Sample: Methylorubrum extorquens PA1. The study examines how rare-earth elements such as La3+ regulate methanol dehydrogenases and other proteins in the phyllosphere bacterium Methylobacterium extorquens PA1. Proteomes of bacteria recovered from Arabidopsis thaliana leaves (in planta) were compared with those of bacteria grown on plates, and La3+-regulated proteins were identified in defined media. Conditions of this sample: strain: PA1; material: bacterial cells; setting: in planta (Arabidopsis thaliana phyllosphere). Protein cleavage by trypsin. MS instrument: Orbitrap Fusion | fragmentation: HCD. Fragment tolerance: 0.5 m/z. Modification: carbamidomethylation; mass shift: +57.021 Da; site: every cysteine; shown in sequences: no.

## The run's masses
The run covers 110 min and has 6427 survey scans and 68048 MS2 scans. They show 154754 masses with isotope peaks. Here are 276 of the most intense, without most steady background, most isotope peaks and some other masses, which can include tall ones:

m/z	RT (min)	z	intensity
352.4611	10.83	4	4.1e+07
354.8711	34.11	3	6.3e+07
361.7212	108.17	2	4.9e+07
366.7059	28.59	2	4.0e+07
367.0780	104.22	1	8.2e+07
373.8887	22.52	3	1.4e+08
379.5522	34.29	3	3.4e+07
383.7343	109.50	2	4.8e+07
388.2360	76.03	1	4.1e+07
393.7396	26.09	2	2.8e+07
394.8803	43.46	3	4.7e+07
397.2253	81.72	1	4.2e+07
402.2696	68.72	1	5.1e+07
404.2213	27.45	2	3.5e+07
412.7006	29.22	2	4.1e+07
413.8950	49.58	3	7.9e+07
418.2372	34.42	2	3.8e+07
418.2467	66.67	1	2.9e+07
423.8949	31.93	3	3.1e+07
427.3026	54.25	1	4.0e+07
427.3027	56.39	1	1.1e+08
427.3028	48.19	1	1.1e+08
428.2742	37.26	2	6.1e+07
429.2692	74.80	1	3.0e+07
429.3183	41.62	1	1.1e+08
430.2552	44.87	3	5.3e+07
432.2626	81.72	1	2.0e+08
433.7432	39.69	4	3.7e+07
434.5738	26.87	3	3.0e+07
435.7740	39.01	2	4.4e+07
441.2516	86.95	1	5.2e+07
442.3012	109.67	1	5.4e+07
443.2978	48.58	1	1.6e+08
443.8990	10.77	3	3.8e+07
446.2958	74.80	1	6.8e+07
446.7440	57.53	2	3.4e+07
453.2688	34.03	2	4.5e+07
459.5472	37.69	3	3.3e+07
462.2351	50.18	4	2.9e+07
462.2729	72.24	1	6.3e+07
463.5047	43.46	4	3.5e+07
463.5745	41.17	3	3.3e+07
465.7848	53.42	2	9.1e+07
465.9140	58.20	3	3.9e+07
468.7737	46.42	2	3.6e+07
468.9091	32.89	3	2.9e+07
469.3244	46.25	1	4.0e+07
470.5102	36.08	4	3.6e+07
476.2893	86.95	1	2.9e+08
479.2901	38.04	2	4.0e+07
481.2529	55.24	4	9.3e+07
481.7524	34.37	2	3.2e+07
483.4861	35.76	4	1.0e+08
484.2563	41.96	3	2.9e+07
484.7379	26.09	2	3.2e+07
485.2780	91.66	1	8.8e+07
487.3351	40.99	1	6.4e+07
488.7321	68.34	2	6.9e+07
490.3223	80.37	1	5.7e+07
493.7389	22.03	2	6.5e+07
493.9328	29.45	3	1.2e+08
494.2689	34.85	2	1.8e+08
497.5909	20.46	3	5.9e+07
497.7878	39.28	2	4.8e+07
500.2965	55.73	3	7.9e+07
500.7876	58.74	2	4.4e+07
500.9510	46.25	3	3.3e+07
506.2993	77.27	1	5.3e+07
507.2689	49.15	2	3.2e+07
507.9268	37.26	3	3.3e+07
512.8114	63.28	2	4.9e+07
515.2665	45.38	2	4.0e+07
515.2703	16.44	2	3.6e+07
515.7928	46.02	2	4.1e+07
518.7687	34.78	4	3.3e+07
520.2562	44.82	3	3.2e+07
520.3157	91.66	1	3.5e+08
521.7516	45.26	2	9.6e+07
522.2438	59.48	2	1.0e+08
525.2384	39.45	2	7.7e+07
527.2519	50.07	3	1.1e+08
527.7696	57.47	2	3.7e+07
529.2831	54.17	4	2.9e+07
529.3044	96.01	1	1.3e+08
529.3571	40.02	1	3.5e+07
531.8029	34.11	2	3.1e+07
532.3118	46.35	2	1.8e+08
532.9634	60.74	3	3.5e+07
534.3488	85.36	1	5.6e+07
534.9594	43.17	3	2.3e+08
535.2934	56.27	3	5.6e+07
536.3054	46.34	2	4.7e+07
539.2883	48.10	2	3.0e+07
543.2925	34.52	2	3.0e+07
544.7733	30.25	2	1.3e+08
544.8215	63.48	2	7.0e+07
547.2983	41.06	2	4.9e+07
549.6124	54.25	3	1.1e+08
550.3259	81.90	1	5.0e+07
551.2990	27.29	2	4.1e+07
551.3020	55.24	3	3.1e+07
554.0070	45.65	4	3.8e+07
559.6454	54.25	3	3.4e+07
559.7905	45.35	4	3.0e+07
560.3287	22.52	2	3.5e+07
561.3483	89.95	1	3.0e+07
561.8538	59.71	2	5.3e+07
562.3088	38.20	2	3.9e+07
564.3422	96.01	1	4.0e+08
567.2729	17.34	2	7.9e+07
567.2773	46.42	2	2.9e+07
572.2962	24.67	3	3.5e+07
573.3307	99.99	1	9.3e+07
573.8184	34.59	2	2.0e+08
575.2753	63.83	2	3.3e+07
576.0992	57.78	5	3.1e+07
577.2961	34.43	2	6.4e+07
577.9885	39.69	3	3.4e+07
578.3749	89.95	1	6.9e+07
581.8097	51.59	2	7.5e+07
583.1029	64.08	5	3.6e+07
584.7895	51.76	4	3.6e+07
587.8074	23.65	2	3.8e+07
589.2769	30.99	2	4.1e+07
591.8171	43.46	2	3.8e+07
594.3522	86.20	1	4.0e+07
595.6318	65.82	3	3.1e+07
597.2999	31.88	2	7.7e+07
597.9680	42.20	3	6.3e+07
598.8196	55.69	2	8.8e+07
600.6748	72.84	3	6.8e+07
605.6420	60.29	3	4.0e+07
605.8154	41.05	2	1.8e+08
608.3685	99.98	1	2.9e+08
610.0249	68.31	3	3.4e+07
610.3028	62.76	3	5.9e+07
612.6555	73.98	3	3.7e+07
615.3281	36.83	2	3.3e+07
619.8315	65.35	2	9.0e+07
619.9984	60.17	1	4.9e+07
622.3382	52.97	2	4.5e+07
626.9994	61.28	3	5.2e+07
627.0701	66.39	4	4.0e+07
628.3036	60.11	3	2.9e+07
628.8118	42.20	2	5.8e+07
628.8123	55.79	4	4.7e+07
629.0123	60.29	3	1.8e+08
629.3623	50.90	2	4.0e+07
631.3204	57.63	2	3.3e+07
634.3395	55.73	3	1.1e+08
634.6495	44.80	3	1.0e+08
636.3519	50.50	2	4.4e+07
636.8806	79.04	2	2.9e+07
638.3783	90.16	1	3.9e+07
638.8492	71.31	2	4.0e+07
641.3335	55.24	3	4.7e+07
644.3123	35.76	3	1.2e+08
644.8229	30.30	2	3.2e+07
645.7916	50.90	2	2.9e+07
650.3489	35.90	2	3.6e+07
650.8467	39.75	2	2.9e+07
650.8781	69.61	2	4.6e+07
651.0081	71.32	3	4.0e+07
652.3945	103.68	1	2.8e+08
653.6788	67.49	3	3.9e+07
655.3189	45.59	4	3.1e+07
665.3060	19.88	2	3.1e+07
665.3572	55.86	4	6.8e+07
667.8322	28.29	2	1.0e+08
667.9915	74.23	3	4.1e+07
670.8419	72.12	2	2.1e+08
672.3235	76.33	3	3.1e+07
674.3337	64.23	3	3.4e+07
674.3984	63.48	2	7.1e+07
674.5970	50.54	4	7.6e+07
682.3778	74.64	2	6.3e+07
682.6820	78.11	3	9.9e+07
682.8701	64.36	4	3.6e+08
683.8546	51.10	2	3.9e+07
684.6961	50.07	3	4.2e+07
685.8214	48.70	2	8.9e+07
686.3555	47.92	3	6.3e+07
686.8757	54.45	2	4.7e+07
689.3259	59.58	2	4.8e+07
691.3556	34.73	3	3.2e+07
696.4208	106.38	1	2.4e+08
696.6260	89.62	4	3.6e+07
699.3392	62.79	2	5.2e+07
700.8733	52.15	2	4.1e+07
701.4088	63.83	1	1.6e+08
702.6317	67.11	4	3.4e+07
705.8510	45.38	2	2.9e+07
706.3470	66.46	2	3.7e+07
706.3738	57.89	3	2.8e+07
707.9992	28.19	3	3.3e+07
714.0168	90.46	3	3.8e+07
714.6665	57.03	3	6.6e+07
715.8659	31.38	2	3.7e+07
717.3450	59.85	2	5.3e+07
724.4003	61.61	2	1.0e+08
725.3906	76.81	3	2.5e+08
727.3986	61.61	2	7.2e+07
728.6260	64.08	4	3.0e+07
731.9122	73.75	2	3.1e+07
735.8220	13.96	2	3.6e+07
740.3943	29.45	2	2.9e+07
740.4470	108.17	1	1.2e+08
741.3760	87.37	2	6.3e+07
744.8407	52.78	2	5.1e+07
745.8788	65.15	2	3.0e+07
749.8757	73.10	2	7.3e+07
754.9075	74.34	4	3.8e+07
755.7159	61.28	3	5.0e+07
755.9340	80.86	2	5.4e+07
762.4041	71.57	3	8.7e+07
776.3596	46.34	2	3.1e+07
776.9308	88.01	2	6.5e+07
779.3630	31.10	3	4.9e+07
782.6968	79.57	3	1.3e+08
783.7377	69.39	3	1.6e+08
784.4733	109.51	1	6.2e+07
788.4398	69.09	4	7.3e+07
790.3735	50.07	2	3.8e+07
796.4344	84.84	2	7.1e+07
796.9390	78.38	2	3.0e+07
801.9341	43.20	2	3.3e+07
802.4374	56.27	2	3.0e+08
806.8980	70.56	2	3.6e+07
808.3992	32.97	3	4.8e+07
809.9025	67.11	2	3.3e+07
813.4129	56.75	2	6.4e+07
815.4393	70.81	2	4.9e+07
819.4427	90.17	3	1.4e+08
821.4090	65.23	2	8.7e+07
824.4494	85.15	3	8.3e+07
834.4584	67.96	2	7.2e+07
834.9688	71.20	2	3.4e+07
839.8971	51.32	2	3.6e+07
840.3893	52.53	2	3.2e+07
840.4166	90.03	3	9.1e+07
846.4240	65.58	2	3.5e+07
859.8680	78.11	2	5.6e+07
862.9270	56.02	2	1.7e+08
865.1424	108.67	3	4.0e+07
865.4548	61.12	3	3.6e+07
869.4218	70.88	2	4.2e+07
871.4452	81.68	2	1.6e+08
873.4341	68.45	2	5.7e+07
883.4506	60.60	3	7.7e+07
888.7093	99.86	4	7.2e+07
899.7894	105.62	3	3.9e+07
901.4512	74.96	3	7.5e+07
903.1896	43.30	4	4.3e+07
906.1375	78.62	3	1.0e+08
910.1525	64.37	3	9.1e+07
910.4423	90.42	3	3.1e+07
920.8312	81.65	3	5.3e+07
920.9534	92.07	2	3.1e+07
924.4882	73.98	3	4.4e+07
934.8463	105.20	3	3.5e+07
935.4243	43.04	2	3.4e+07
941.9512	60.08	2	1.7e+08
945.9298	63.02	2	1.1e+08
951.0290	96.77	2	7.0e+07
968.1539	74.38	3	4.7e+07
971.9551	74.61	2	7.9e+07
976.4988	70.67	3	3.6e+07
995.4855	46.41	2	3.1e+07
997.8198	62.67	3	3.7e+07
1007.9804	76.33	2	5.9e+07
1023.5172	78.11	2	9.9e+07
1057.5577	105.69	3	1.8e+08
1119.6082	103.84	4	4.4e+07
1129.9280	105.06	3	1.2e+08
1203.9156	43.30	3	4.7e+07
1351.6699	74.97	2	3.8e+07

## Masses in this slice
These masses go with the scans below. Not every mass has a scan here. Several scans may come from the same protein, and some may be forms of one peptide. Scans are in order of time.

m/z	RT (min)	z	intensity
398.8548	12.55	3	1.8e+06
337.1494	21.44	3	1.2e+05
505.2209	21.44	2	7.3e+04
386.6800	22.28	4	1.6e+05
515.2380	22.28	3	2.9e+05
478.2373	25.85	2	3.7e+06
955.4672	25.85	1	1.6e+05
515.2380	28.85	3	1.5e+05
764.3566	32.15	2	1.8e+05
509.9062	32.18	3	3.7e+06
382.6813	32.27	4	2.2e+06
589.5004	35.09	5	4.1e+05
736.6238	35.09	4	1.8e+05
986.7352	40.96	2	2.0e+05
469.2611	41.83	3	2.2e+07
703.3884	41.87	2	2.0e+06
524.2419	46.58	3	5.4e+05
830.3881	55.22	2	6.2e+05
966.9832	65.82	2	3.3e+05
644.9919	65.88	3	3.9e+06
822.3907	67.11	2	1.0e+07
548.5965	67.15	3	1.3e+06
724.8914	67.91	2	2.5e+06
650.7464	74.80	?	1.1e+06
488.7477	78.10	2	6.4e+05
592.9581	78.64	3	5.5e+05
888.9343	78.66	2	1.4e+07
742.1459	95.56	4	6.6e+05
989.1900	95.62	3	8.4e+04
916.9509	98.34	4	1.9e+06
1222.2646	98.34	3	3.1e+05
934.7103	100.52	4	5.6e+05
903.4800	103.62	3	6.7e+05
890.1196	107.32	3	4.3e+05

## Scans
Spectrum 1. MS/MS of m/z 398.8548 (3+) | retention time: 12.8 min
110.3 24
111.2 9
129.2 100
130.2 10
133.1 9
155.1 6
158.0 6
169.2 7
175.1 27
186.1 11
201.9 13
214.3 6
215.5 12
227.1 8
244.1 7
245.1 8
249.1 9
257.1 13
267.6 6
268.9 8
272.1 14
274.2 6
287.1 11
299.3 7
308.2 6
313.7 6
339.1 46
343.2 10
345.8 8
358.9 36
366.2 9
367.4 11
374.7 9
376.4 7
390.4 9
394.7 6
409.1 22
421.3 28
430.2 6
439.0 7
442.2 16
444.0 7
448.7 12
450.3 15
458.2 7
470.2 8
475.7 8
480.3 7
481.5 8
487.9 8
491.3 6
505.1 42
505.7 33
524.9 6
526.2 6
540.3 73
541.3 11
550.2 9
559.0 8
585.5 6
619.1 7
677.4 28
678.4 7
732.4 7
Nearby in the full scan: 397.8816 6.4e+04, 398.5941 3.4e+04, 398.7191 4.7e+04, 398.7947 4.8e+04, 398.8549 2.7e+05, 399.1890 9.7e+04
Assigned peaks: 175.1 is y1 +R, 409.1 is y3 +FS, 540.3 is y4 +M, 677.4 is y5 +H, 339.1 is y5 2+, 448.7 is y7 2+ +SM, 505.1 is y9 2+ +GG, 186.1 is b2 +GK, 244.1 is y2-H2O, 245.1 is y2-NH3, 169.2 is b2-NH3, 541.3 is y4 isotope, 678.4 is y5 isotope
Top candidate: GKGGSMHMFSR
Match probability: 99%
From: Pyruvate dehydrogenase E1 component subunit alpha (pdhA, B7KRB6, Methylorubrum extorquens)

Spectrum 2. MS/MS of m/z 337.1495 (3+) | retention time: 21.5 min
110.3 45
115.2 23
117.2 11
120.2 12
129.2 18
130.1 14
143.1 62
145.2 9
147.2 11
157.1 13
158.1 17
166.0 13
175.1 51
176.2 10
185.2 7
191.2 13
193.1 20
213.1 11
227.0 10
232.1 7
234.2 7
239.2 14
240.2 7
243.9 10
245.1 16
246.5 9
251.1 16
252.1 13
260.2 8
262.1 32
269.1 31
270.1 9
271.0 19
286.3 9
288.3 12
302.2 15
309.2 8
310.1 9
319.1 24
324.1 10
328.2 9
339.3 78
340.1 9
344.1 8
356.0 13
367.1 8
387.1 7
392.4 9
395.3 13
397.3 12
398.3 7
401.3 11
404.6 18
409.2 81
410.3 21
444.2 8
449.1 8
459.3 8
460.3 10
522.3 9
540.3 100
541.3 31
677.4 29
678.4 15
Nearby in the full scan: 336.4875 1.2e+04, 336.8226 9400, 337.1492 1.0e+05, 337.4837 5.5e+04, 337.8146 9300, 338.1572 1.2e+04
Compared with scan 1, the neutral mass is about 185.12 Da lighter. Recurring here: that scan's y1, y3, y4 and y5 2+.
Assigned peaks: 175.1 is y1 +R, 262.1 is y2 +S, 409.2 is y3 +F, 540.3 is y4 +M, 339.3 is y5 2+ +H, 115.2 is b2 +GG, 157.1 is y1-H2O, 158.1 is y1-NH3 or b4-H2O 2+, 110.3 is H immonium, 120.2 is F immonium, 410.3 is y3 isotope, 541.3 is y4 isotope
Top candidate: GGSMHMFSR
Match probability: 99%
From: Pyruvate dehydrogenase E1 component subunit alpha (pdhA, B7KRB6, Methylorubrum extorquens)

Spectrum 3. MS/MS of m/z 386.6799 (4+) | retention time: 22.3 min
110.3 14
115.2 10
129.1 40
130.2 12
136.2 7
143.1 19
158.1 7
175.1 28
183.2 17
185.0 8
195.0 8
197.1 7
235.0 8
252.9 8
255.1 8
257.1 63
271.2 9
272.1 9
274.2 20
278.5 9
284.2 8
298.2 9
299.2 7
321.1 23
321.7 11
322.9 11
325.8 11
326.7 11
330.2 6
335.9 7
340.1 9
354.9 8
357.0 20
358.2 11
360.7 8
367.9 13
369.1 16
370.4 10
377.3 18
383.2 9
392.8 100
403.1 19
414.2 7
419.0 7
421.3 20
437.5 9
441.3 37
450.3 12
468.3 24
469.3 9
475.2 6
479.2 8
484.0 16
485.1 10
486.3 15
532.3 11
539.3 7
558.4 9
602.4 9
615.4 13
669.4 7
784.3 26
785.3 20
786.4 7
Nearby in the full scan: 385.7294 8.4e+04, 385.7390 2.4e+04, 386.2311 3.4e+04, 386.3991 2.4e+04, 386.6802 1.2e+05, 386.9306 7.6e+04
Assigned peaks: 175.1 is y1 +R, 274.2 is y2 +V, 421.3 is y3 +M(ox), 403.1 is b3 +MRD, 669.4 is b5 +EH, 784.3 is b6 +D, 392.8 is b6 2+, 441.3 is b7 2+ +P, 158.1 is y1-NH3, 257.1 is y2-NH3, 532.3 is b4 or y4-H2O
Top candidate: MRDEHDPIEM(ox)VR
Match probability: 99%
From: Pyruvate dehydrogenase E1 component subunit alpha (pdhA, B7KRB6, Methylorubrum extorquens)

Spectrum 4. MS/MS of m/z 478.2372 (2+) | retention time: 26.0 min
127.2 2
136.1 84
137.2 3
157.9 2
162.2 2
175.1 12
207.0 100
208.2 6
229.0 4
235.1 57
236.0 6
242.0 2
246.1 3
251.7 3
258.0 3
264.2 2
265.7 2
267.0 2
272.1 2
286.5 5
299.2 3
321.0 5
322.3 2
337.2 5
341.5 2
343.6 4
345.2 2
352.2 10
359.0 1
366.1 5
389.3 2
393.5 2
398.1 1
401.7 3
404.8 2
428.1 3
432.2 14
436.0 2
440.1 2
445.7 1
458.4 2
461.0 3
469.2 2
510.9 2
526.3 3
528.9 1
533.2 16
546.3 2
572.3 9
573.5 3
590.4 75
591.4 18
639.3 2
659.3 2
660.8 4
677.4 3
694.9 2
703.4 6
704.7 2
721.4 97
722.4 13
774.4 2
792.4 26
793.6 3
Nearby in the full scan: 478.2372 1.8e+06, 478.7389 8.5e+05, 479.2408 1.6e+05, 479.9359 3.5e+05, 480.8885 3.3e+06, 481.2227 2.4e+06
Assigned peaks: 175.1 is y1 +R, 246.1 is y2 +A, 345.2 is y3 +V, 432.2 is y4 +S, 533.2 is y5 +T, 590.4 is y6 +G, 721.4 is y7 +M, 792.4 is y8 +A, 235.1 is b2 +YA, 366.1 is b3 +M, 572.3 is y6-H2O, 352.2 is y7-H2O 2+, 774.4 is y8-H2O, 207.0 is a2, 573.5 is y6-H2O isotope, 591.4 is y6 isotope, 722.4 is y7 isotope, 793.6 is y8 isotope
Top candidate: YAMGTSVAR
Match probability: 99%
From: Pyruvate dehydrogenase E1 component subunit alpha (pdhA, B7KRB6, Methylorubrum extorquens)

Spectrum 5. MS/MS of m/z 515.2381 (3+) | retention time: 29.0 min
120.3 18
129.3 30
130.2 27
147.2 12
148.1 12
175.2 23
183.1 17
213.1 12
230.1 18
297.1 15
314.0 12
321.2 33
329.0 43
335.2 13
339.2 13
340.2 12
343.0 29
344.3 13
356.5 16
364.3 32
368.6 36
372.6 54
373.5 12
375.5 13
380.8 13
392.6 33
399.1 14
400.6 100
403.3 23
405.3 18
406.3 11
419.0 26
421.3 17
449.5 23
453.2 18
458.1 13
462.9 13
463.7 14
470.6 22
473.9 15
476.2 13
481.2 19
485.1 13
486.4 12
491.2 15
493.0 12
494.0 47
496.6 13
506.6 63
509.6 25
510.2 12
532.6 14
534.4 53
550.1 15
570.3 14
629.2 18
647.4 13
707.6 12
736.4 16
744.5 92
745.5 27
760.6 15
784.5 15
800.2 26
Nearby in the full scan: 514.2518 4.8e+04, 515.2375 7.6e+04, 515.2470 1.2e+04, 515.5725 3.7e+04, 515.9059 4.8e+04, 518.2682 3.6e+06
Assigned peaks: 175.2 is y1 +R, 405.3 is y3 +MV, 534.4 is y4 +E, 647.4 is y5 +I, 744.5 is y6 +P, 372.6 is y6 2+, 400.6 is b6 2+, 449.5 is b7 2+ +P, 570.3 is b9 2+ +IE, 509.6 is precursor-H2O 3+, 745.5 is y6 isotope
Top candidate: M(ox)RDEHDPIEMVR
Match probability: 98%
From: Pyruvate dehydrogenase E1 component subunit alpha (pdhA, B7KRB6, Methylorubrum extorquens)

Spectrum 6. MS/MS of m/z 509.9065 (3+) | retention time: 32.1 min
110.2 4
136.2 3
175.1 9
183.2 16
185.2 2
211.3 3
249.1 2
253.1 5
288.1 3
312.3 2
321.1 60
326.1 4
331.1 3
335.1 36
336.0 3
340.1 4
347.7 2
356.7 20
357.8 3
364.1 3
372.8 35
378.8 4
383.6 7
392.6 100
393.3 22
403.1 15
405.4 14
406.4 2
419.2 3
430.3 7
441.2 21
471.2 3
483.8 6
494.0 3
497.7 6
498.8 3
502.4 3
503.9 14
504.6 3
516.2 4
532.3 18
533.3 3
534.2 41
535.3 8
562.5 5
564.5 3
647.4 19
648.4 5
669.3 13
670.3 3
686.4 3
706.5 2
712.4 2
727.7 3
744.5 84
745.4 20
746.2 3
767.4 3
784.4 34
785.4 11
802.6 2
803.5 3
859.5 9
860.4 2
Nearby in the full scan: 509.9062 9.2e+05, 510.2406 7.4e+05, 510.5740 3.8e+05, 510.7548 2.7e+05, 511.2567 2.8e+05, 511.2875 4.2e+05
Relative to scan 3, this peptide measures about 15.99 Da lighter. The peaks in common include that scan's b3, b5, b6, b6 2+, b7 2+ and y1. Moved by the same mass: that scan's y3 to 405.4.
Assigned peaks: 175.1 is y1 +R, 405.4 is y3 +MV, 534.2 is y4 +E, 647.4 is y5 +I, 744.5 is y6 +P, 372.8 is y6 2+, 859.5 is y7 +D, 430.3 is y7 2+, 288.1 is b2 +MR, 403.1 is b3 +D, 532.3 is b4 +E, 669.3 is b5 +H, 335.1 is b5 2+, 784.4 is b6 +D, 392.6 is b6 2+, 441.2 is b7 2+ +P, 503.9 is precursor-H2O 3+, 110.2 is H immonium, 406.4 is y3 isotope, 533.3 is b4 isotope, 535.3 is y4 isotope, 648.4 is y5 isotope, 670.3 is b5 isotope, 745.4 is y6 isotope, 785.4 is b6 isotope, 860.4 is y7 isotope
Top candidate: MRDEHDPIEMVR
Match probability: 99%
From: Pyruvate dehydrogenase E1 component subunit alpha (pdhA, B7KRB6, Methylorubrum extorquens)

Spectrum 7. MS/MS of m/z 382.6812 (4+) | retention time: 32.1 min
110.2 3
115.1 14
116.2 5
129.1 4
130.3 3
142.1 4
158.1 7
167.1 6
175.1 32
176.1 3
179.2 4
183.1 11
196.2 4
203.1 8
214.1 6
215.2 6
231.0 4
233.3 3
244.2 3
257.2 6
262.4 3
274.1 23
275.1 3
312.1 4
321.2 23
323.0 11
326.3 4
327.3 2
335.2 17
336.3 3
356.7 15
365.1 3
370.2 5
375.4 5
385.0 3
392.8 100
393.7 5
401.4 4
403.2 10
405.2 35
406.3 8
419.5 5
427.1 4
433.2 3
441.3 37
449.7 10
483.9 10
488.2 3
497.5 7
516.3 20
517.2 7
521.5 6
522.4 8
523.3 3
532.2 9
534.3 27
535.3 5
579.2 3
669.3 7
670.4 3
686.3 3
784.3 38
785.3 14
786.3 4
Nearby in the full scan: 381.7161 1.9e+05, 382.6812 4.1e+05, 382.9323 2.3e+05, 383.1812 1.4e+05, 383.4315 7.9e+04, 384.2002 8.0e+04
Same neutral mass as scan 6, in a different charge state and at about the same time. Recurring here: scan 6's b5, b5 2+, b6, b6 2+, b7 2+, y1, y3 and y4.
Assigned peaks: 175.1 is y1 +R, 274.1 is y2 +V, 405.2 is y3 +M, 534.3 is y4 +E, 403.2 is b3 +MRD, 532.2 is b4 +E, 669.3 is b5 +H, 335.2 is b5 2+, 784.3 is b6 +D, 392.8 is b6 2+, 441.3 is b7 2+ +P, 158.1 is y1-NH3, 257.2 is y2-NH3, 516.3 is y4-H2O, 406.3 is y3 isotope, 535.3 is y4 isotope, 670.4 is b5 isotope, 785.3 is b6 isotope
Top candidate: MRDEHDPIEMVR
Match probability: 99%
From: Pyruvate dehydrogenase E1 component subunit alpha (pdhA, B7KRB6, Methylorubrum extorquens)

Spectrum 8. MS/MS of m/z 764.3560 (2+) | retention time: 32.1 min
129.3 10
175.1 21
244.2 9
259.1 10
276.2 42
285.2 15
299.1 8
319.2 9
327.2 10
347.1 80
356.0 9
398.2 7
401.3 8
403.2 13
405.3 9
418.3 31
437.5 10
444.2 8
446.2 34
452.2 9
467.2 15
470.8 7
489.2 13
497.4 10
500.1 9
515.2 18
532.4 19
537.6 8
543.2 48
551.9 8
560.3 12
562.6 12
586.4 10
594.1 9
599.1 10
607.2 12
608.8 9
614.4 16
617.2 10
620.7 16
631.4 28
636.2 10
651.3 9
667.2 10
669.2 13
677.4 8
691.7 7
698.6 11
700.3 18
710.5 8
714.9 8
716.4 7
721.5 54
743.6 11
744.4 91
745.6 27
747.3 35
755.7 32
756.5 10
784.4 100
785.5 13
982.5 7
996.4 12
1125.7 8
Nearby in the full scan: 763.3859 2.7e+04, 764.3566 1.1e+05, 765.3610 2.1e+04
Same neutral mass as scan 6, at another charge and at about the same time. Recurring here: that scan's b3, b4, b5, b6, y1, y3 and y6.
Assigned peaks: 175.1 is y1 +R, 405.3 is y3 +MV, 744.4 is y6 +PIE, 996.4 is y8 +HD, 1125.7 is y9 +E, 620.7 is y10 2+ +D, 403.2 is b3 +MRD, 532.4 is b4 +E, 669.2 is b5 +H, 784.4 is b6 +D, 677.4 is b11 2+, 515.2 is b4-NH3, 651.3 is b5-H2O, 755.7 is precursor-H2O 2+, 745.6 is y6 isotope, 785.5 is b6 isotope
Top candidate: MRDEHDPIEMVR
Match probability: 99%
From: Pyruvate dehydrogenase E1 component subunit alpha (pdhA, B7KRB6, Methylorubrum extorquens)

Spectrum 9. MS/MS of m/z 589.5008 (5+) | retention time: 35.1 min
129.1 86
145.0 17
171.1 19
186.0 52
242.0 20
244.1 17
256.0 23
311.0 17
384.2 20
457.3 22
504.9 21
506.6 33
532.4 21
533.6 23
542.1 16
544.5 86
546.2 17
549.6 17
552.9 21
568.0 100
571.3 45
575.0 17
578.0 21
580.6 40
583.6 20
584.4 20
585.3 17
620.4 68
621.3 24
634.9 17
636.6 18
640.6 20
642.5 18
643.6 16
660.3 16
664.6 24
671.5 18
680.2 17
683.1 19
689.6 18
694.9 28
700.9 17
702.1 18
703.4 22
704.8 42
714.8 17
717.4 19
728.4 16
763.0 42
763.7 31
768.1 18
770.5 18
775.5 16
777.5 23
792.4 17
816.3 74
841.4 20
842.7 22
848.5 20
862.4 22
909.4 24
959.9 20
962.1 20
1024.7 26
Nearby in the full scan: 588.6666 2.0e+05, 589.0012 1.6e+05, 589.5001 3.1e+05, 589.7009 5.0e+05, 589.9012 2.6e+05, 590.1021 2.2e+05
Assigned peaks: 620.4 is y5, 816.3 is y14 2+, 544.5 is y14 3+, 568.0 is y15 3+ +A, 909.4 is y16 2+ +D, 959.9 is y17 2+ +T, 763.0 is y21 3+, 129.1 is b2 +GA, 186.0 is b3 +G, 384.2 is b5-H2O, 621.3 is y5 isotope
Top candidate: GAGSEAGKPAAETDAPQHRPAPNIPQFTK
Match probability: 90%
From: Pyruvate dehydrogenase E1 component subunit alpha (pdhA, B7KRB6, Methylorubrum extorquens)

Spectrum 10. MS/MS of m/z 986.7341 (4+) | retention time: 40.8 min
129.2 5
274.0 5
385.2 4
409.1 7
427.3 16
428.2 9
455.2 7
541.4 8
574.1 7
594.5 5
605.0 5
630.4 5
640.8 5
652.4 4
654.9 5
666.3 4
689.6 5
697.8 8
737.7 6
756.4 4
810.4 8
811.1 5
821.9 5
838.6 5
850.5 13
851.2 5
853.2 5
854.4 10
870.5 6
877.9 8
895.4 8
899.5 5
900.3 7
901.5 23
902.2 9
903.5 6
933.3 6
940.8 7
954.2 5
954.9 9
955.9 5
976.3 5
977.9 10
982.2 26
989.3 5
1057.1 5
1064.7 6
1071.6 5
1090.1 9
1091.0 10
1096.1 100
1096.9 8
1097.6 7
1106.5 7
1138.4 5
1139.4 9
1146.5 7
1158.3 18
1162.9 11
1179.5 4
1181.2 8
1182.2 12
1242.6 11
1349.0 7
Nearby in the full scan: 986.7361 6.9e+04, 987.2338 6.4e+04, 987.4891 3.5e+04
Assigned peaks: 409.1 is y3 +AYR, 903.5 is y7, 1146.5 is y9 +KD, 697.8 is y11 2+ +FT, 810.4 is y13 2+ +PQ, 901.5 is y23 3+, 1096.1 is y29 3+, 129.2 is b2 +GA, 1242.6 is b14, 838.6 is b18 2+, 1162.9 is b24 2+, 850.5 is b26 3+ +PQ, 756.4 is y6-H2O, 895.4 is y23-H2O 3+, 455.2 is b6-H2O, 982.2 is precursor-H2O 4+
Top candidate: GAGSEAGKPAAETDAPQHRPAPNIPQFTKDEDLHAYR selected as M+1
Match probability: 70%
Runners-up: GAGSEAGKPAAETDAPQHRPAPN(deam)IPQFTKDEDLHAYR, probability 20%
Deamidation and a 13C precursor both add about 1 Da.
From: Pyruvate dehydrogenase E1 component subunit alpha (pdhA, B7KRB6, Methylorubrum extorquens)

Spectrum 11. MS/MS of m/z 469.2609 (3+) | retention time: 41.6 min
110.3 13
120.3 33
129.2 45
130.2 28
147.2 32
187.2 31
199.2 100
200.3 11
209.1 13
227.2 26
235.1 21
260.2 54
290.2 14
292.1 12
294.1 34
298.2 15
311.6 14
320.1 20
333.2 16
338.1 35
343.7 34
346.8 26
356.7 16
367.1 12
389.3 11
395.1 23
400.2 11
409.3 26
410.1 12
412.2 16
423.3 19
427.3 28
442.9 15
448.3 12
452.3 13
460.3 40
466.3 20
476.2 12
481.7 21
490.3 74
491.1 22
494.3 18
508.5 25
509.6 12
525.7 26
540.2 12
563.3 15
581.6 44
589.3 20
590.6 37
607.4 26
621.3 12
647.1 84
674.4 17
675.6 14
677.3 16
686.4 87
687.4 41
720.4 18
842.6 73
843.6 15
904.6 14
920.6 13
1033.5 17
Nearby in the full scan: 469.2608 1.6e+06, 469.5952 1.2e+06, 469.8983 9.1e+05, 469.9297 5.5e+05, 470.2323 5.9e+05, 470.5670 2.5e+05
Assigned peaks: 147.2 is y1 +K, 260.2 is y2 +L, 389.3 is y3 +E, 460.3 is y4 +A, 589.3 is y5 +E, 686.4 is y6 +P, 343.7 is y6 2+, 842.6 is y8 +GV, 490.3 is y9 2+ +H, 525.7 is y10 2+ +A, 590.6 is y11 2+ +E, 647.1 is y12 2+ +L, 227.2 is b2 +LL, 427.3 is b4 +EA, 621.3 is b6 +HG, 720.4 is b7 +V, 129.2 is y1-H2O, 400.2 is b8-H2O 2+, 199.2 is a2, 409.3 is b8 2+ or b4-H2O, 687.4 is y6 isotope, 843.6 is y8 isotope
Top candidate: LLEAHGVPEAELK
Match probability: 99%
From: Pyruvate dehydrogenase E1 component subunit alpha (pdhA, B7KRB6, Methylorubrum extorquens)

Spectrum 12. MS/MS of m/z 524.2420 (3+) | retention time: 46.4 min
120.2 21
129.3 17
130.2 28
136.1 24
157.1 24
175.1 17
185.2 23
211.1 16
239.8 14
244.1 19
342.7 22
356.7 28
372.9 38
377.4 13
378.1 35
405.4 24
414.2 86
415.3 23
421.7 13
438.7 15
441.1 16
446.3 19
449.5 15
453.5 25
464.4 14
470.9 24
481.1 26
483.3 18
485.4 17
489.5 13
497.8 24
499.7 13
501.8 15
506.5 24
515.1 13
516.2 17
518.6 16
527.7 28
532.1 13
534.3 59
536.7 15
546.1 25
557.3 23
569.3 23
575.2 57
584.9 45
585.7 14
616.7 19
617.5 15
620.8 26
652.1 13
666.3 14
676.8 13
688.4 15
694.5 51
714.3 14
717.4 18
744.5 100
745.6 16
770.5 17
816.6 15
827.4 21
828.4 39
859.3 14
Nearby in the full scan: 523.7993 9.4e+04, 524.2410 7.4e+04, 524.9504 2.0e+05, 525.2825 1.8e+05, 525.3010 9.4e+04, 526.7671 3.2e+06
Relative to scan 6, this peptide measures about 43.01 Da heavier. Recurring here: that scan's y4, y6, y6 2+ and y7. Moved by the same mass, divided by the ion's charge: scan 6's b3 to 446.3, b4 to 575.2, b5 2+ to 356.7, b6 to 827.4, b6 2+ to 414.2.
Assigned peaks: 534.3 is y4, 744.5 is y6 +PI, 372.9 is y6 2+, 859.3 is y7 +D, 620.8 is y10 2+ +DEH, 446.3 is b3 +(carb)-MRD, 575.2 is b4 +E, 356.7 is b5 2+ +H, 827.4 is b6 +D, 414.2 is b6 2+, 557.3 is b4-H2O, 175.1 is y1 or b1, 405.4 is y3 or b6-H2O 2+, 745.6 is y6 isotope
Top candidate: (carb)-MRDEHDPIEMVR
Match probability: 80%
From: Pyruvate dehydrogenase E1 component subunit alpha (pdhA, B7KRB6, Methylorubrum extorquens), if the peptide is right

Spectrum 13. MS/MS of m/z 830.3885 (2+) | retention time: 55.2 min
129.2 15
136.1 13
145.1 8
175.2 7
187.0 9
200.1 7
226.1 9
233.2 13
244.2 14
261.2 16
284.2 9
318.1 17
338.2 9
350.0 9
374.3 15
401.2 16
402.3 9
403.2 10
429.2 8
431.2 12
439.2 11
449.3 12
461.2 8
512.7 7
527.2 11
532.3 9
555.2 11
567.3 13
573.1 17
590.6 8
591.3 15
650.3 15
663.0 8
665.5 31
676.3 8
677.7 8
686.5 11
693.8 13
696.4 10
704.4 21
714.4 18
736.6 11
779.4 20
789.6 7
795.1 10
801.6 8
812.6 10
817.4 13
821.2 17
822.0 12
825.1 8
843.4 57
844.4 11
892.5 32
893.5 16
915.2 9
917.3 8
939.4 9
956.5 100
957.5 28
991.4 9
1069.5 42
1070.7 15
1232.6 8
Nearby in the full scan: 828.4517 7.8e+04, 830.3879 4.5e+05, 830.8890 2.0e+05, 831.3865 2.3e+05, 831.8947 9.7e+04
Assigned peaks: 175.2 is y1 +R, 338.2 is y2 +Y, 439.2 is y3 +T, 567.3 is y4 +Q, 714.4 is y5 +M(ox), 843.4 is y6 +E, 956.5 is y7 +L, 1069.5 is y8 +I, 1232.6 is y9 +Y, 665.5 is y10 2+ +P, 145.1 is b2 +SG, 591.3 is b6, 704.4 is b7 +I, 817.4 is b8 +L, 939.4 is y7-NH3, 136.1 is Y immonium, 844.4 is y6 isotope, 957.5 is y7 isotope, 1070.7 is y8 isotope
Top candidate: SGEGPYILEM(ox)QTYR
Match probability: 99%
From: Pyruvate dehydrogenase E1 component subunit alpha (pdhA, B7KRB6, Methylorubrum extorquens)

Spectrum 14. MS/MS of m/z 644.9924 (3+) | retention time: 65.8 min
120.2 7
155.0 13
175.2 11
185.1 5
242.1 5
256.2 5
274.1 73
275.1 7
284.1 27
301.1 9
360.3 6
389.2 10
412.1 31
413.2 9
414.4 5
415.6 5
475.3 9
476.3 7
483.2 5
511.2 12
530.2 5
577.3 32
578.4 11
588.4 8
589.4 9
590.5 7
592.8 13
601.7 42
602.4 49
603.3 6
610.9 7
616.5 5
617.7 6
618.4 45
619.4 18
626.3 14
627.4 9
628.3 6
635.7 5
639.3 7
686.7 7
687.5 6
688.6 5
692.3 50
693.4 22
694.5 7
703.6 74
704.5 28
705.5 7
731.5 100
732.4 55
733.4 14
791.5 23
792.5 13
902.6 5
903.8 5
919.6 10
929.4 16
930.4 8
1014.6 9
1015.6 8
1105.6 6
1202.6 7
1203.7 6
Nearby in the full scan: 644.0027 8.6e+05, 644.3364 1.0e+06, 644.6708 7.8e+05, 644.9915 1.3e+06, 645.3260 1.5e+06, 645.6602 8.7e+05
Assigned peaks: 175.2 is y1 +R, 274.1 is y2 +V, 389.2 is y3 +D, 577.3 is y5 +GM, 692.3 is y6 +D, 791.5 is y7 +V, 919.6 is y8 +Q, 1105.6 is y10 +GE, 1202.6 is y11 +P, 601.7 is y11 2+, 618.4 is b6, 731.5 is b7 +I, 1014.6 is b10 +PGE, 256.2 is y2-H2O, 592.8 is y11-H2O 2+, 120.2 is F immonium, 578.4 is y5 isotope, 619.4 is b6 isotope, 693.4 is y6 isotope, 732.4 is b7 isotope, 792.5 is y7 isotope, 1015.6 is b10 isotope, 1203.7 is y11 isotope
Top candidate: RGLSFGIPGEQVDGMDVR
Match probability: 99%
From: Pyruvate dehydrogenase E1 component subunit alpha (pdhA, B7KRB6, Methylorubrum extorquens)

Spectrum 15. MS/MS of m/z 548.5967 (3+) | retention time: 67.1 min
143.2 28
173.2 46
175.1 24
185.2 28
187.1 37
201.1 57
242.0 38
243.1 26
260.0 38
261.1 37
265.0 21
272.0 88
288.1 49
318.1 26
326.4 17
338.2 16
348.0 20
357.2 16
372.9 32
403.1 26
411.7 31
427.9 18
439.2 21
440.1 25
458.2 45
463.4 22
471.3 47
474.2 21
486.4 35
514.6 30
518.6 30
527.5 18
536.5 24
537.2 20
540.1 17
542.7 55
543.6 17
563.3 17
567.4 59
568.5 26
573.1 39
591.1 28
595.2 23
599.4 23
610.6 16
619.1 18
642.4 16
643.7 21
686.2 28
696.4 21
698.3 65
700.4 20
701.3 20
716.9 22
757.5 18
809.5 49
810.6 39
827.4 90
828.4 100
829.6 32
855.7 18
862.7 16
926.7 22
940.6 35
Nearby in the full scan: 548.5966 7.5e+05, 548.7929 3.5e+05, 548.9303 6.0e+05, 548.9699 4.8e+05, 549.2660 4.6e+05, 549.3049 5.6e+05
Compared with scan 13, this peptide measures about 15.99 Da lighter. The peaks in common include that scan's b6, y1, y2, y3 and y4. Shifted by that mass: scan 13's y5 to 698.3, y6 to 827.4, y7 to 940.6.
Assigned peaks: 175.1 is y1 +R, 338.2 is y2 +Y, 439.2 is y3 +T, 567.4 is y4 +Q, 698.3 is y5 +M, 827.4 is y6 +E, 940.6 is y7 +L, 527.5 is y8 2+ +I, 686.2 is y11 2+ +GPY, 591.1 is b6, 474.2 is b9 2+ +ILE, 563.3 is a6, 542.7 is precursor-H2O 3+, 568.5 is y4 isotope
Top candidate: SGEGPYILEMQTYR
Match probability: 99%
From: Pyruvate dehydrogenase E1 component subunit alpha (pdhA, B7KRB6, Methylorubrum extorquens)

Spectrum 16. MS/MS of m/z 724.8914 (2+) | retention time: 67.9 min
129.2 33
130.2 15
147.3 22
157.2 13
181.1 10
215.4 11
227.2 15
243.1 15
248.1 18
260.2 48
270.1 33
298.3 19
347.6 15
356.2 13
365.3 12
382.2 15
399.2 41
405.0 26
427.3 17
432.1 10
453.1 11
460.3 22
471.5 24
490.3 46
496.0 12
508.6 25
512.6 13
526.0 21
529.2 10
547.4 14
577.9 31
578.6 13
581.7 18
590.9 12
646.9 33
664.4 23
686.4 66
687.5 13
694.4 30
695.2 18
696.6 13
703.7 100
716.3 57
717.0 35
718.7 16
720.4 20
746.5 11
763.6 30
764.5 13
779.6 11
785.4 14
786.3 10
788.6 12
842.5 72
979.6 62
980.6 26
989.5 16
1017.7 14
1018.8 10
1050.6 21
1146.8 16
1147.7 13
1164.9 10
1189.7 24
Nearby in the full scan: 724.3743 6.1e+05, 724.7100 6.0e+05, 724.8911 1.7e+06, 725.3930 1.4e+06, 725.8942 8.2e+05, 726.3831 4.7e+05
Compared with scan 11, this peptide measures about 43.01 Da heavier. The peaks in common include that scan's y1, y2, y4, y6, y8, y9 2+, y10 2+ and y12 2+. Moved by the same mass: that scan's b2 to 270.1, b6 to 664.4, b7 to 763.6.
Assigned peaks: 147.3 is y1 +K, 260.2 is y2 +L, 460.3 is y4 +AE, 686.4 is y6 +PE, 785.4 is y7 +V, 842.5 is y8 +G, 979.6 is y9 +H, 490.3 is y9 2+, 1050.6 is y10 +A, 526.0 is y10 2+, 646.9 is y12 2+ +LE, 157.2 is b1 +(carb)-L, 270.1 is b2 +L, 399.2 is b3 +E, 664.4 is b6 +AHG, 763.6 is b7 +V, 989.5 is b9 +PE, 1189.7 is b11 +AE, 243.1 is y2-NH3, 129.2 is a1, 716.3 is precursor-H2O 2+, 687.5 is y6 isotope, 764.5 is b7 isotope, 980.6 is y9 isotope
Top candidate: (carb)-LLEAHGVPEAELK
Match probability: 85%
From: Pyruvate dehydrogenase E1 component subunit alpha (pdhA, B7KRB6, Methylorubrum extorquens)

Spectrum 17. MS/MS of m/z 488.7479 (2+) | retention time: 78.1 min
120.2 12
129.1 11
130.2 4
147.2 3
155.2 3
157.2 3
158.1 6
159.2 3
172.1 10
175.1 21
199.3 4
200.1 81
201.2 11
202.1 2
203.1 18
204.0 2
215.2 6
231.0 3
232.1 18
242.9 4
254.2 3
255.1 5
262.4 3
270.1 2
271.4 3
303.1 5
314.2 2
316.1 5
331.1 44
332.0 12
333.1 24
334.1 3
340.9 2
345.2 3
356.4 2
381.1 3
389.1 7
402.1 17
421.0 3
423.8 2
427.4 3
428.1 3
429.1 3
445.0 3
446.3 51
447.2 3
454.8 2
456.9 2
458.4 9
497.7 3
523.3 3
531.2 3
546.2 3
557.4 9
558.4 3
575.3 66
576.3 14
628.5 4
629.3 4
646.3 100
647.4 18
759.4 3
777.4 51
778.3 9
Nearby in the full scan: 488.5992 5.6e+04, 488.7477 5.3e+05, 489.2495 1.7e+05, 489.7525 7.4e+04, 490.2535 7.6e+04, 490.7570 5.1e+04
Assigned peaks: 175.1 is y1 +R, 232.1 is y2 +G, 333.1 is y3 +T, 446.3 is y4 +L, 575.3 is y5 +E, 646.3 is y6 +A, 777.4 is y7 +M, 200.1 is b2 +(carb)-GV, 331.1 is b3 +M, 402.1 is b4 +A, 531.2 is b5 +E, 157.2 is y1-H2O, 158.1 is y1-NH3, 316.1 is y3-NH3, 557.4 is y5-H2O, 759.4 is y7-H2O, 172.1 is a2, 303.1 is a3, 447.2 is y4 isotope, 558.4 is y5-H2O isotope, 576.3 is y5 isotope, 647.4 is y6 isotope, 778.3 is y7 isotope
Top candidate: (carb)-GVMAELTGR
Match probability: 90%
From: Pyruvate dehydrogenase E1 component subunit alpha (pdhA, B7KRB6, Methylorubrum extorquens)

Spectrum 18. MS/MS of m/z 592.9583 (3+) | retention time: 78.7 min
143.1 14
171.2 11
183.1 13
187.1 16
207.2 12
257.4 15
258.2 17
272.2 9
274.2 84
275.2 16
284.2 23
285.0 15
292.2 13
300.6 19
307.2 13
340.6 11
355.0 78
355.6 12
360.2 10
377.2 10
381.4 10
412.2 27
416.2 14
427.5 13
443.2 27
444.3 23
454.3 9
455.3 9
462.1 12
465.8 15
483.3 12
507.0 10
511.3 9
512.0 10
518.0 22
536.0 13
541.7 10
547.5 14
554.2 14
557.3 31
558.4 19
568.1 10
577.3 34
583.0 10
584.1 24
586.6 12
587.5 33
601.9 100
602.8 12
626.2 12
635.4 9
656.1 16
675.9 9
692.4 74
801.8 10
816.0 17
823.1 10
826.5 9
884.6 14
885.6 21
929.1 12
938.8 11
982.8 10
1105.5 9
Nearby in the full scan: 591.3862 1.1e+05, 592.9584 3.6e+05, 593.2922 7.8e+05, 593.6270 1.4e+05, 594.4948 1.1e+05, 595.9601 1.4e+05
Against scan 14, this peptide measures about 156.10 Da lighter. Recurring here: scan 14's y2, y5, y6, y10 and y11 2+. Shifted by that mass: scan 14's b6 to 462.1 (b5 here).
Assigned peaks: 274.2 is y2 +VR, 577.3 is y5 +GMD, 692.4 is y6 +D, 1105.5 is y10, 601.9 is y11 2+ +P, 171.2 is b2 +GL, 258.2 is b3 +S, 462.1 is b5 +FG, 801.8 is b16 2+, 557.3 is b6-H2O, 143.1 is a2
Top candidate: GLSFGIPGEQVDGMDVR
Match probability: 99%
From: Pyruvate dehydrogenase E1 component subunit alpha (pdhA, B7KRB6, Methylorubrum extorquens)

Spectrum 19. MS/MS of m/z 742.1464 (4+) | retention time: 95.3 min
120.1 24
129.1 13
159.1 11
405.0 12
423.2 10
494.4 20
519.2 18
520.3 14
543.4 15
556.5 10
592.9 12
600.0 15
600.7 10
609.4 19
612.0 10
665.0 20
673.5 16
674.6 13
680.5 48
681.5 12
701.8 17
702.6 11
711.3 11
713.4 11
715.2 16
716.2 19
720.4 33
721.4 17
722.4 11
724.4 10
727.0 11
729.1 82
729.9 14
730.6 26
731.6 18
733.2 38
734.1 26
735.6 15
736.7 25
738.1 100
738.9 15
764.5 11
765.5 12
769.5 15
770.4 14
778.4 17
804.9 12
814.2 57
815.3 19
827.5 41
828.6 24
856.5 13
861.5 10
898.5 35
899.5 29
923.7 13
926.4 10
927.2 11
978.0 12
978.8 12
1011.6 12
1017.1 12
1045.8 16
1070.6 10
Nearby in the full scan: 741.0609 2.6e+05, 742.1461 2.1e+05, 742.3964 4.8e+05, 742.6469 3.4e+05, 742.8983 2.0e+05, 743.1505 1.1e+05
Assigned peaks: 494.4 is y4, 609.4 is y5 +D, 827.5 is y7 +FA, 898.5 is y8 +A, 1011.6 is y9 +L, 665.0 is b13 2+, 729.1 is b14 2+ +Q, 778.4 is b15 2+ +V, 814.2 is b16 2+ +A, 978.0 is b20 2+, 129.1 is y1-H2O, 769.5 is b15-H2O 2+, 680.5 is y6 or b5, 738.1 is precursor-H2O 4+, 120.1 is F immonium, 828.6 is y7 isotope
Top candidate: EKQFFGGHGIVGAQVALGTGLAFADAYLK
Match probability: 98%
From: Pyruvate dehydrogenase E1 component subunit alpha (pdhA, B7KRB6, Methylorubrum extorquens)

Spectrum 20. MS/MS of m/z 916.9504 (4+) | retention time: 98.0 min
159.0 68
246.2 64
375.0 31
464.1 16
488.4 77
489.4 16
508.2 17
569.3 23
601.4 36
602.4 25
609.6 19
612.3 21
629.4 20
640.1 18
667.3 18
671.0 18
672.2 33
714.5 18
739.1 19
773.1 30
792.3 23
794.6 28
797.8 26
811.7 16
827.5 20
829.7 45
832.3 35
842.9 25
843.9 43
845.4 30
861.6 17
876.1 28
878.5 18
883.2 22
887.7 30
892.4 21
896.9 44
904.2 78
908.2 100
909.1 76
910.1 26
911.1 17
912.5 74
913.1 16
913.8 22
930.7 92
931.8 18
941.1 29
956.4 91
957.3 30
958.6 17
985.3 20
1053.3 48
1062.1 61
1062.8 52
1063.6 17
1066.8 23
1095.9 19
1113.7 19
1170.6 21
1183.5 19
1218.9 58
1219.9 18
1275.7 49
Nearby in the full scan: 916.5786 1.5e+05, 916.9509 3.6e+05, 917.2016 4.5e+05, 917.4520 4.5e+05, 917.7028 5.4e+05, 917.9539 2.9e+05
Assigned peaks: 246.2 is y2 +AR, 375.0 is y3 +E, 488.4 is y4 +L, 601.4 is y5 +L, 714.5 is y6 +I, 829.7 is y7 +D, 930.7 is y8 +T, 913.8 is y24 3+, 1113.7 is b10, 842.9 is b15 2+, 956.4 is b17 2+ +PE, 1062.1 is b19 2+ +PD, 1218.9 is b22 2+ +PSE, 159.0 is W immonium, 489.4 is y4 isotope, 931.8 is y8 isotope
Top candidate: VREIVNESADFATHDPEPDPSELWTDILLEAR
Match probability: 90%
From: Pyruvate dehydrogenase E1 component subunit alpha (pdhA, B7KRB6, Methylorubrum extorquens)

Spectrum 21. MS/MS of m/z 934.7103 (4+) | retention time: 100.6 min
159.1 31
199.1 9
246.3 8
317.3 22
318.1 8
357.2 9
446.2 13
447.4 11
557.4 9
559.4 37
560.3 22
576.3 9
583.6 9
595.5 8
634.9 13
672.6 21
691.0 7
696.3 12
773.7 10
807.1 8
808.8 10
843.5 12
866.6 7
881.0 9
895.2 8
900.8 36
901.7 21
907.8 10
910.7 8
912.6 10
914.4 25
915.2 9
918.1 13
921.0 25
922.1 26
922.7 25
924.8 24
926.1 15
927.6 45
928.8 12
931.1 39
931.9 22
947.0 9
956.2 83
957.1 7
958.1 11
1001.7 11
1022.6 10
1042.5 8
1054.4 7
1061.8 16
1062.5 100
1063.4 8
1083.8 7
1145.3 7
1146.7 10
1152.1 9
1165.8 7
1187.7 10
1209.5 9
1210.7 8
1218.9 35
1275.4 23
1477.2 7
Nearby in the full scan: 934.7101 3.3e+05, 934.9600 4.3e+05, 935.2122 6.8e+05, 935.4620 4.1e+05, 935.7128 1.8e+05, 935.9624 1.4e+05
Relative to scan 20, the neutral mass is about 71.04 Da heavier. Recurring here: that scan's b17 2+ and b22 2+. Moved by the same mass: that scan's y2 to 317.3 (y3 here), y3 to 446.2 (y4 here), y4 to 559.4 (y5 here), y5 to 672.6 (y6 here), y7 to 900.8 (y8 here).
Assigned peaks: 246.3 is y2 +RA, 317.3 is y3 +A, 446.2 is y4 +E, 559.4 is y5 +L, 672.6 is y6 +L, 900.8 is y8 +DI, 1001.7 is y9 +T, 1187.7 is y10 +W, 927.6 is b8, 557.4 is b10 2+ +AD, 956.2 is b17 2+, 1218.9 is b22 2+, 1275.4 is b23 2+ +L, 912.6 is b24 3+ +W, 1022.6 is b27 3+ +TDI, 947.0 is b17-H2O 2+, 1145.3 is b21-H2O 2+, 159.1 is W immonium, 901.7 is y8 isotope, 928.8 is b8 isotope
Top candidate: VREIVNESADFATHDPEPDPSELWTDILLEARA
Match probability: 90%
From: Pyruvate dehydrogenase E1 component subunit alpha (pdhA, B7KRB6, Methylorubrum extorquens)

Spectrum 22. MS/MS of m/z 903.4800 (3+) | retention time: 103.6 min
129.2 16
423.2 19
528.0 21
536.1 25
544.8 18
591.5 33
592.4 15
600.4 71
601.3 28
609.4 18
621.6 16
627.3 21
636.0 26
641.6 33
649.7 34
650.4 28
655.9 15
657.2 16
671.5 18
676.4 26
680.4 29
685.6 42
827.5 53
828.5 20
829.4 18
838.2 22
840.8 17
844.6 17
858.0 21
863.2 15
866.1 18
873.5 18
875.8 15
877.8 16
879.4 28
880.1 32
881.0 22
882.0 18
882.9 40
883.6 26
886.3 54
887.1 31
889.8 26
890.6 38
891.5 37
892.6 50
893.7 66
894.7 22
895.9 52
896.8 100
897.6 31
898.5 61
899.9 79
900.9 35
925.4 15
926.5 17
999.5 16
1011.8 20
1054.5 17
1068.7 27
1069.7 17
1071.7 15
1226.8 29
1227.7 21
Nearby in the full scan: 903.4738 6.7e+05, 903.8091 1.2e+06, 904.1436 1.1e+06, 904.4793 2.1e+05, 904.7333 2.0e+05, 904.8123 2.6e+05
Relative to scan 19, this peptide measures about 257.14 Da lighter. Shared peaks include that scan's y5, y7, y8 and y9. Shifted by that mass, divided by the ion's charge: that scan's b14 2+ to 600.4 (b12 2+ here), b15 2+ to 649.7 (b13 2+ here), b16 2+ to 685.6 (b14 2+ here).
Assigned peaks: 609.4 is y5, 680.4 is y6 +A, 827.5 is y7 +F, 898.5 is y8 +A, 1011.8 is y9 +L, 1068.7 is y10 +G, 1226.8 is y12 +GT, 883.6 is y18 2+, 844.6 is b8, 1071.7 is b11 +VGA, 600.4 is b12 2+ +Q, 649.7 is b13 2+ +V, 685.6 is b14 2+ +A, 129.2 is y1-H2O, 926.5 is b9-NH3, 1054.5 is b11-NH3, 840.8 is b18-H2O 2+, 828.5 is y7 isotope, 1069.7 is y10 isotope, 1227.7 is y12 isotope
Top candidate: QFFGGHGIVGAQVALGTGLAFADAYLK
Match probability: 99%
From: Pyruvate dehydrogenase E1 component subunit alpha (pdhA, B7KRB6, Methylorubrum extorquens)

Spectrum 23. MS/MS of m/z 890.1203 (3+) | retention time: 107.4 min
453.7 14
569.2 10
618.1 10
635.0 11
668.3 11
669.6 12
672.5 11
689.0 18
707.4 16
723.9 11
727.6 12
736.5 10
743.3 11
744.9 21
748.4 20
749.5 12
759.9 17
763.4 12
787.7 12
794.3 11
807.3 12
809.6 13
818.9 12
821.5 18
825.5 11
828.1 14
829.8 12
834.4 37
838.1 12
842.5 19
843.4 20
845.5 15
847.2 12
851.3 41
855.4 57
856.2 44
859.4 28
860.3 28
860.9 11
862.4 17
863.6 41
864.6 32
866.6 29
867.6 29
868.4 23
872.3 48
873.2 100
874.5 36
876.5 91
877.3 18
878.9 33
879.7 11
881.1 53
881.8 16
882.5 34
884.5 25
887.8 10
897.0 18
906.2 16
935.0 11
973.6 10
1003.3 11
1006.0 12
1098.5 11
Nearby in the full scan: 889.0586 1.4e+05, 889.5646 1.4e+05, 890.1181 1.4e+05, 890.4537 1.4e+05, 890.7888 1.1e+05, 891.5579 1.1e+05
Assigned peaks: 973.6 is y8, 759.9 is y13 2+, 743.3 is b7, 453.7 is b8 2+ +Y, 689.0 is b12 2+, 884.5 is precursor-H2O 3+
Top candidate: TRPSPFGYPFLLGFDEIEQALDR
Match probability: 90%
From: Heat-shock protein Hsp20 (BK022_09830, A0A1S1P559, Methylorubrum extorquens)

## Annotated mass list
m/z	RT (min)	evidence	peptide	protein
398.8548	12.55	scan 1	GKGGSMHMFSR	pdhA
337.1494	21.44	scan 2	GGSMHMFSR	pdhA
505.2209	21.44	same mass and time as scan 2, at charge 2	GGSMHMFSR	pdhA
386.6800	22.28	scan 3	MRDEHDPIEM(ox)VR	pdhA
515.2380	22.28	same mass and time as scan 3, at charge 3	MRDEHDPIEM(ox)VR	pdhA
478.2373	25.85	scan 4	YAMGTSVAR	pdhA
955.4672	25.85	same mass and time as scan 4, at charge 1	YAMGTSVAR	pdhA
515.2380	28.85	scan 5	M(ox)RDEHDPIEMVR	pdhA
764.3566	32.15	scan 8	MRDEHDPIEMVR	pdhA
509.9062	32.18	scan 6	MRDEHDPIEMVR	pdhA
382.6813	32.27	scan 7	MRDEHDPIEMVR	pdhA
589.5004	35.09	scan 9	GAGSEAGKPAAETDAPQHRPAPNIPQFTK	pdhA
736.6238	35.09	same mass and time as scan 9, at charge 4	GAGSEAGKPAAETDAPQHRPAPNIPQFTK	pdhA
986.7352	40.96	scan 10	GAGSEAGKPAAETDAPQHRPAPNIPQFTKDEDLHAYR selected as M+1 (uncertain)	pdhA
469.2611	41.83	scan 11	LLEAHGVPEAELK	pdhA
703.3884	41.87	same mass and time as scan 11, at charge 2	LLEAHGVPEAELK	pdhA
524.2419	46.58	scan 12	(carb)-MRDEHDPIEMVR (uncertain)	pdhA, if the peptide is right
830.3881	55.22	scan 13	SGEGPYILEM(ox)QTYR	pdhA
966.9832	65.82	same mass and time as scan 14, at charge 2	RGLSFGIPGEQVDGMDVR	pdhA
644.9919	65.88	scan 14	RGLSFGIPGEQVDGMDVR	pdhA
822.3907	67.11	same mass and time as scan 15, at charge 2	SGEGPYILEMQTYR	pdhA
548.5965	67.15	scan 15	SGEGPYILEMQTYR	pdhA
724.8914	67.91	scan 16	(carb)-LLEAHGVPEAELK	pdhA
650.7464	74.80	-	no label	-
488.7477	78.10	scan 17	(carb)-GVMAELTGR	pdhA
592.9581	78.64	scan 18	GLSFGIPGEQVDGMDVR	pdhA
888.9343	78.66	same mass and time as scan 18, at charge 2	GLSFGIPGEQVDGMDVR	pdhA
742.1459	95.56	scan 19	EKQFFGGHGIVGAQVALGTGLAFADAYLK	pdhA
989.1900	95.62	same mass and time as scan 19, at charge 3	EKQFFGGHGIVGAQVALGTGLAFADAYLK	pdhA
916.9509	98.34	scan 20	VREIVNESADFATHDPEPDPSELWTDILLEAR	pdhA
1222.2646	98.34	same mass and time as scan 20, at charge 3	VREIVNESADFATHDPEPDPSELWTDILLEAR	pdhA
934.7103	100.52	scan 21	VREIVNESADFATHDPEPDPSELWTDILLEARA	pdhA
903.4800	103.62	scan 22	QFFGGHGIVGAQVALGTGLAFADAYLK	pdhA
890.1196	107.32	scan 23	TRPSPFGYPFLLGFDEIEQALDR	Heat-shock protein Hsp20 (A0A1S1P559)

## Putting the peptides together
- Scans 1, 2, 3, 4, 5, 6, 7, 8, 9, 10, 11, 13, 14, 15, 16, 17, 18, 19, 20, 21 and 22: 15 peptides of Pyruvate dehydrogenase E1 component subunit alpha (pdhA, B7KRB6, Methylorubrum extorquens). These scans cover residues 2-38, 105-113, 120-159, 201-209, 219-236, 251-264, 285-296, 299-311 and 317-349 of its 349 residues. Scan 12 may belong here too.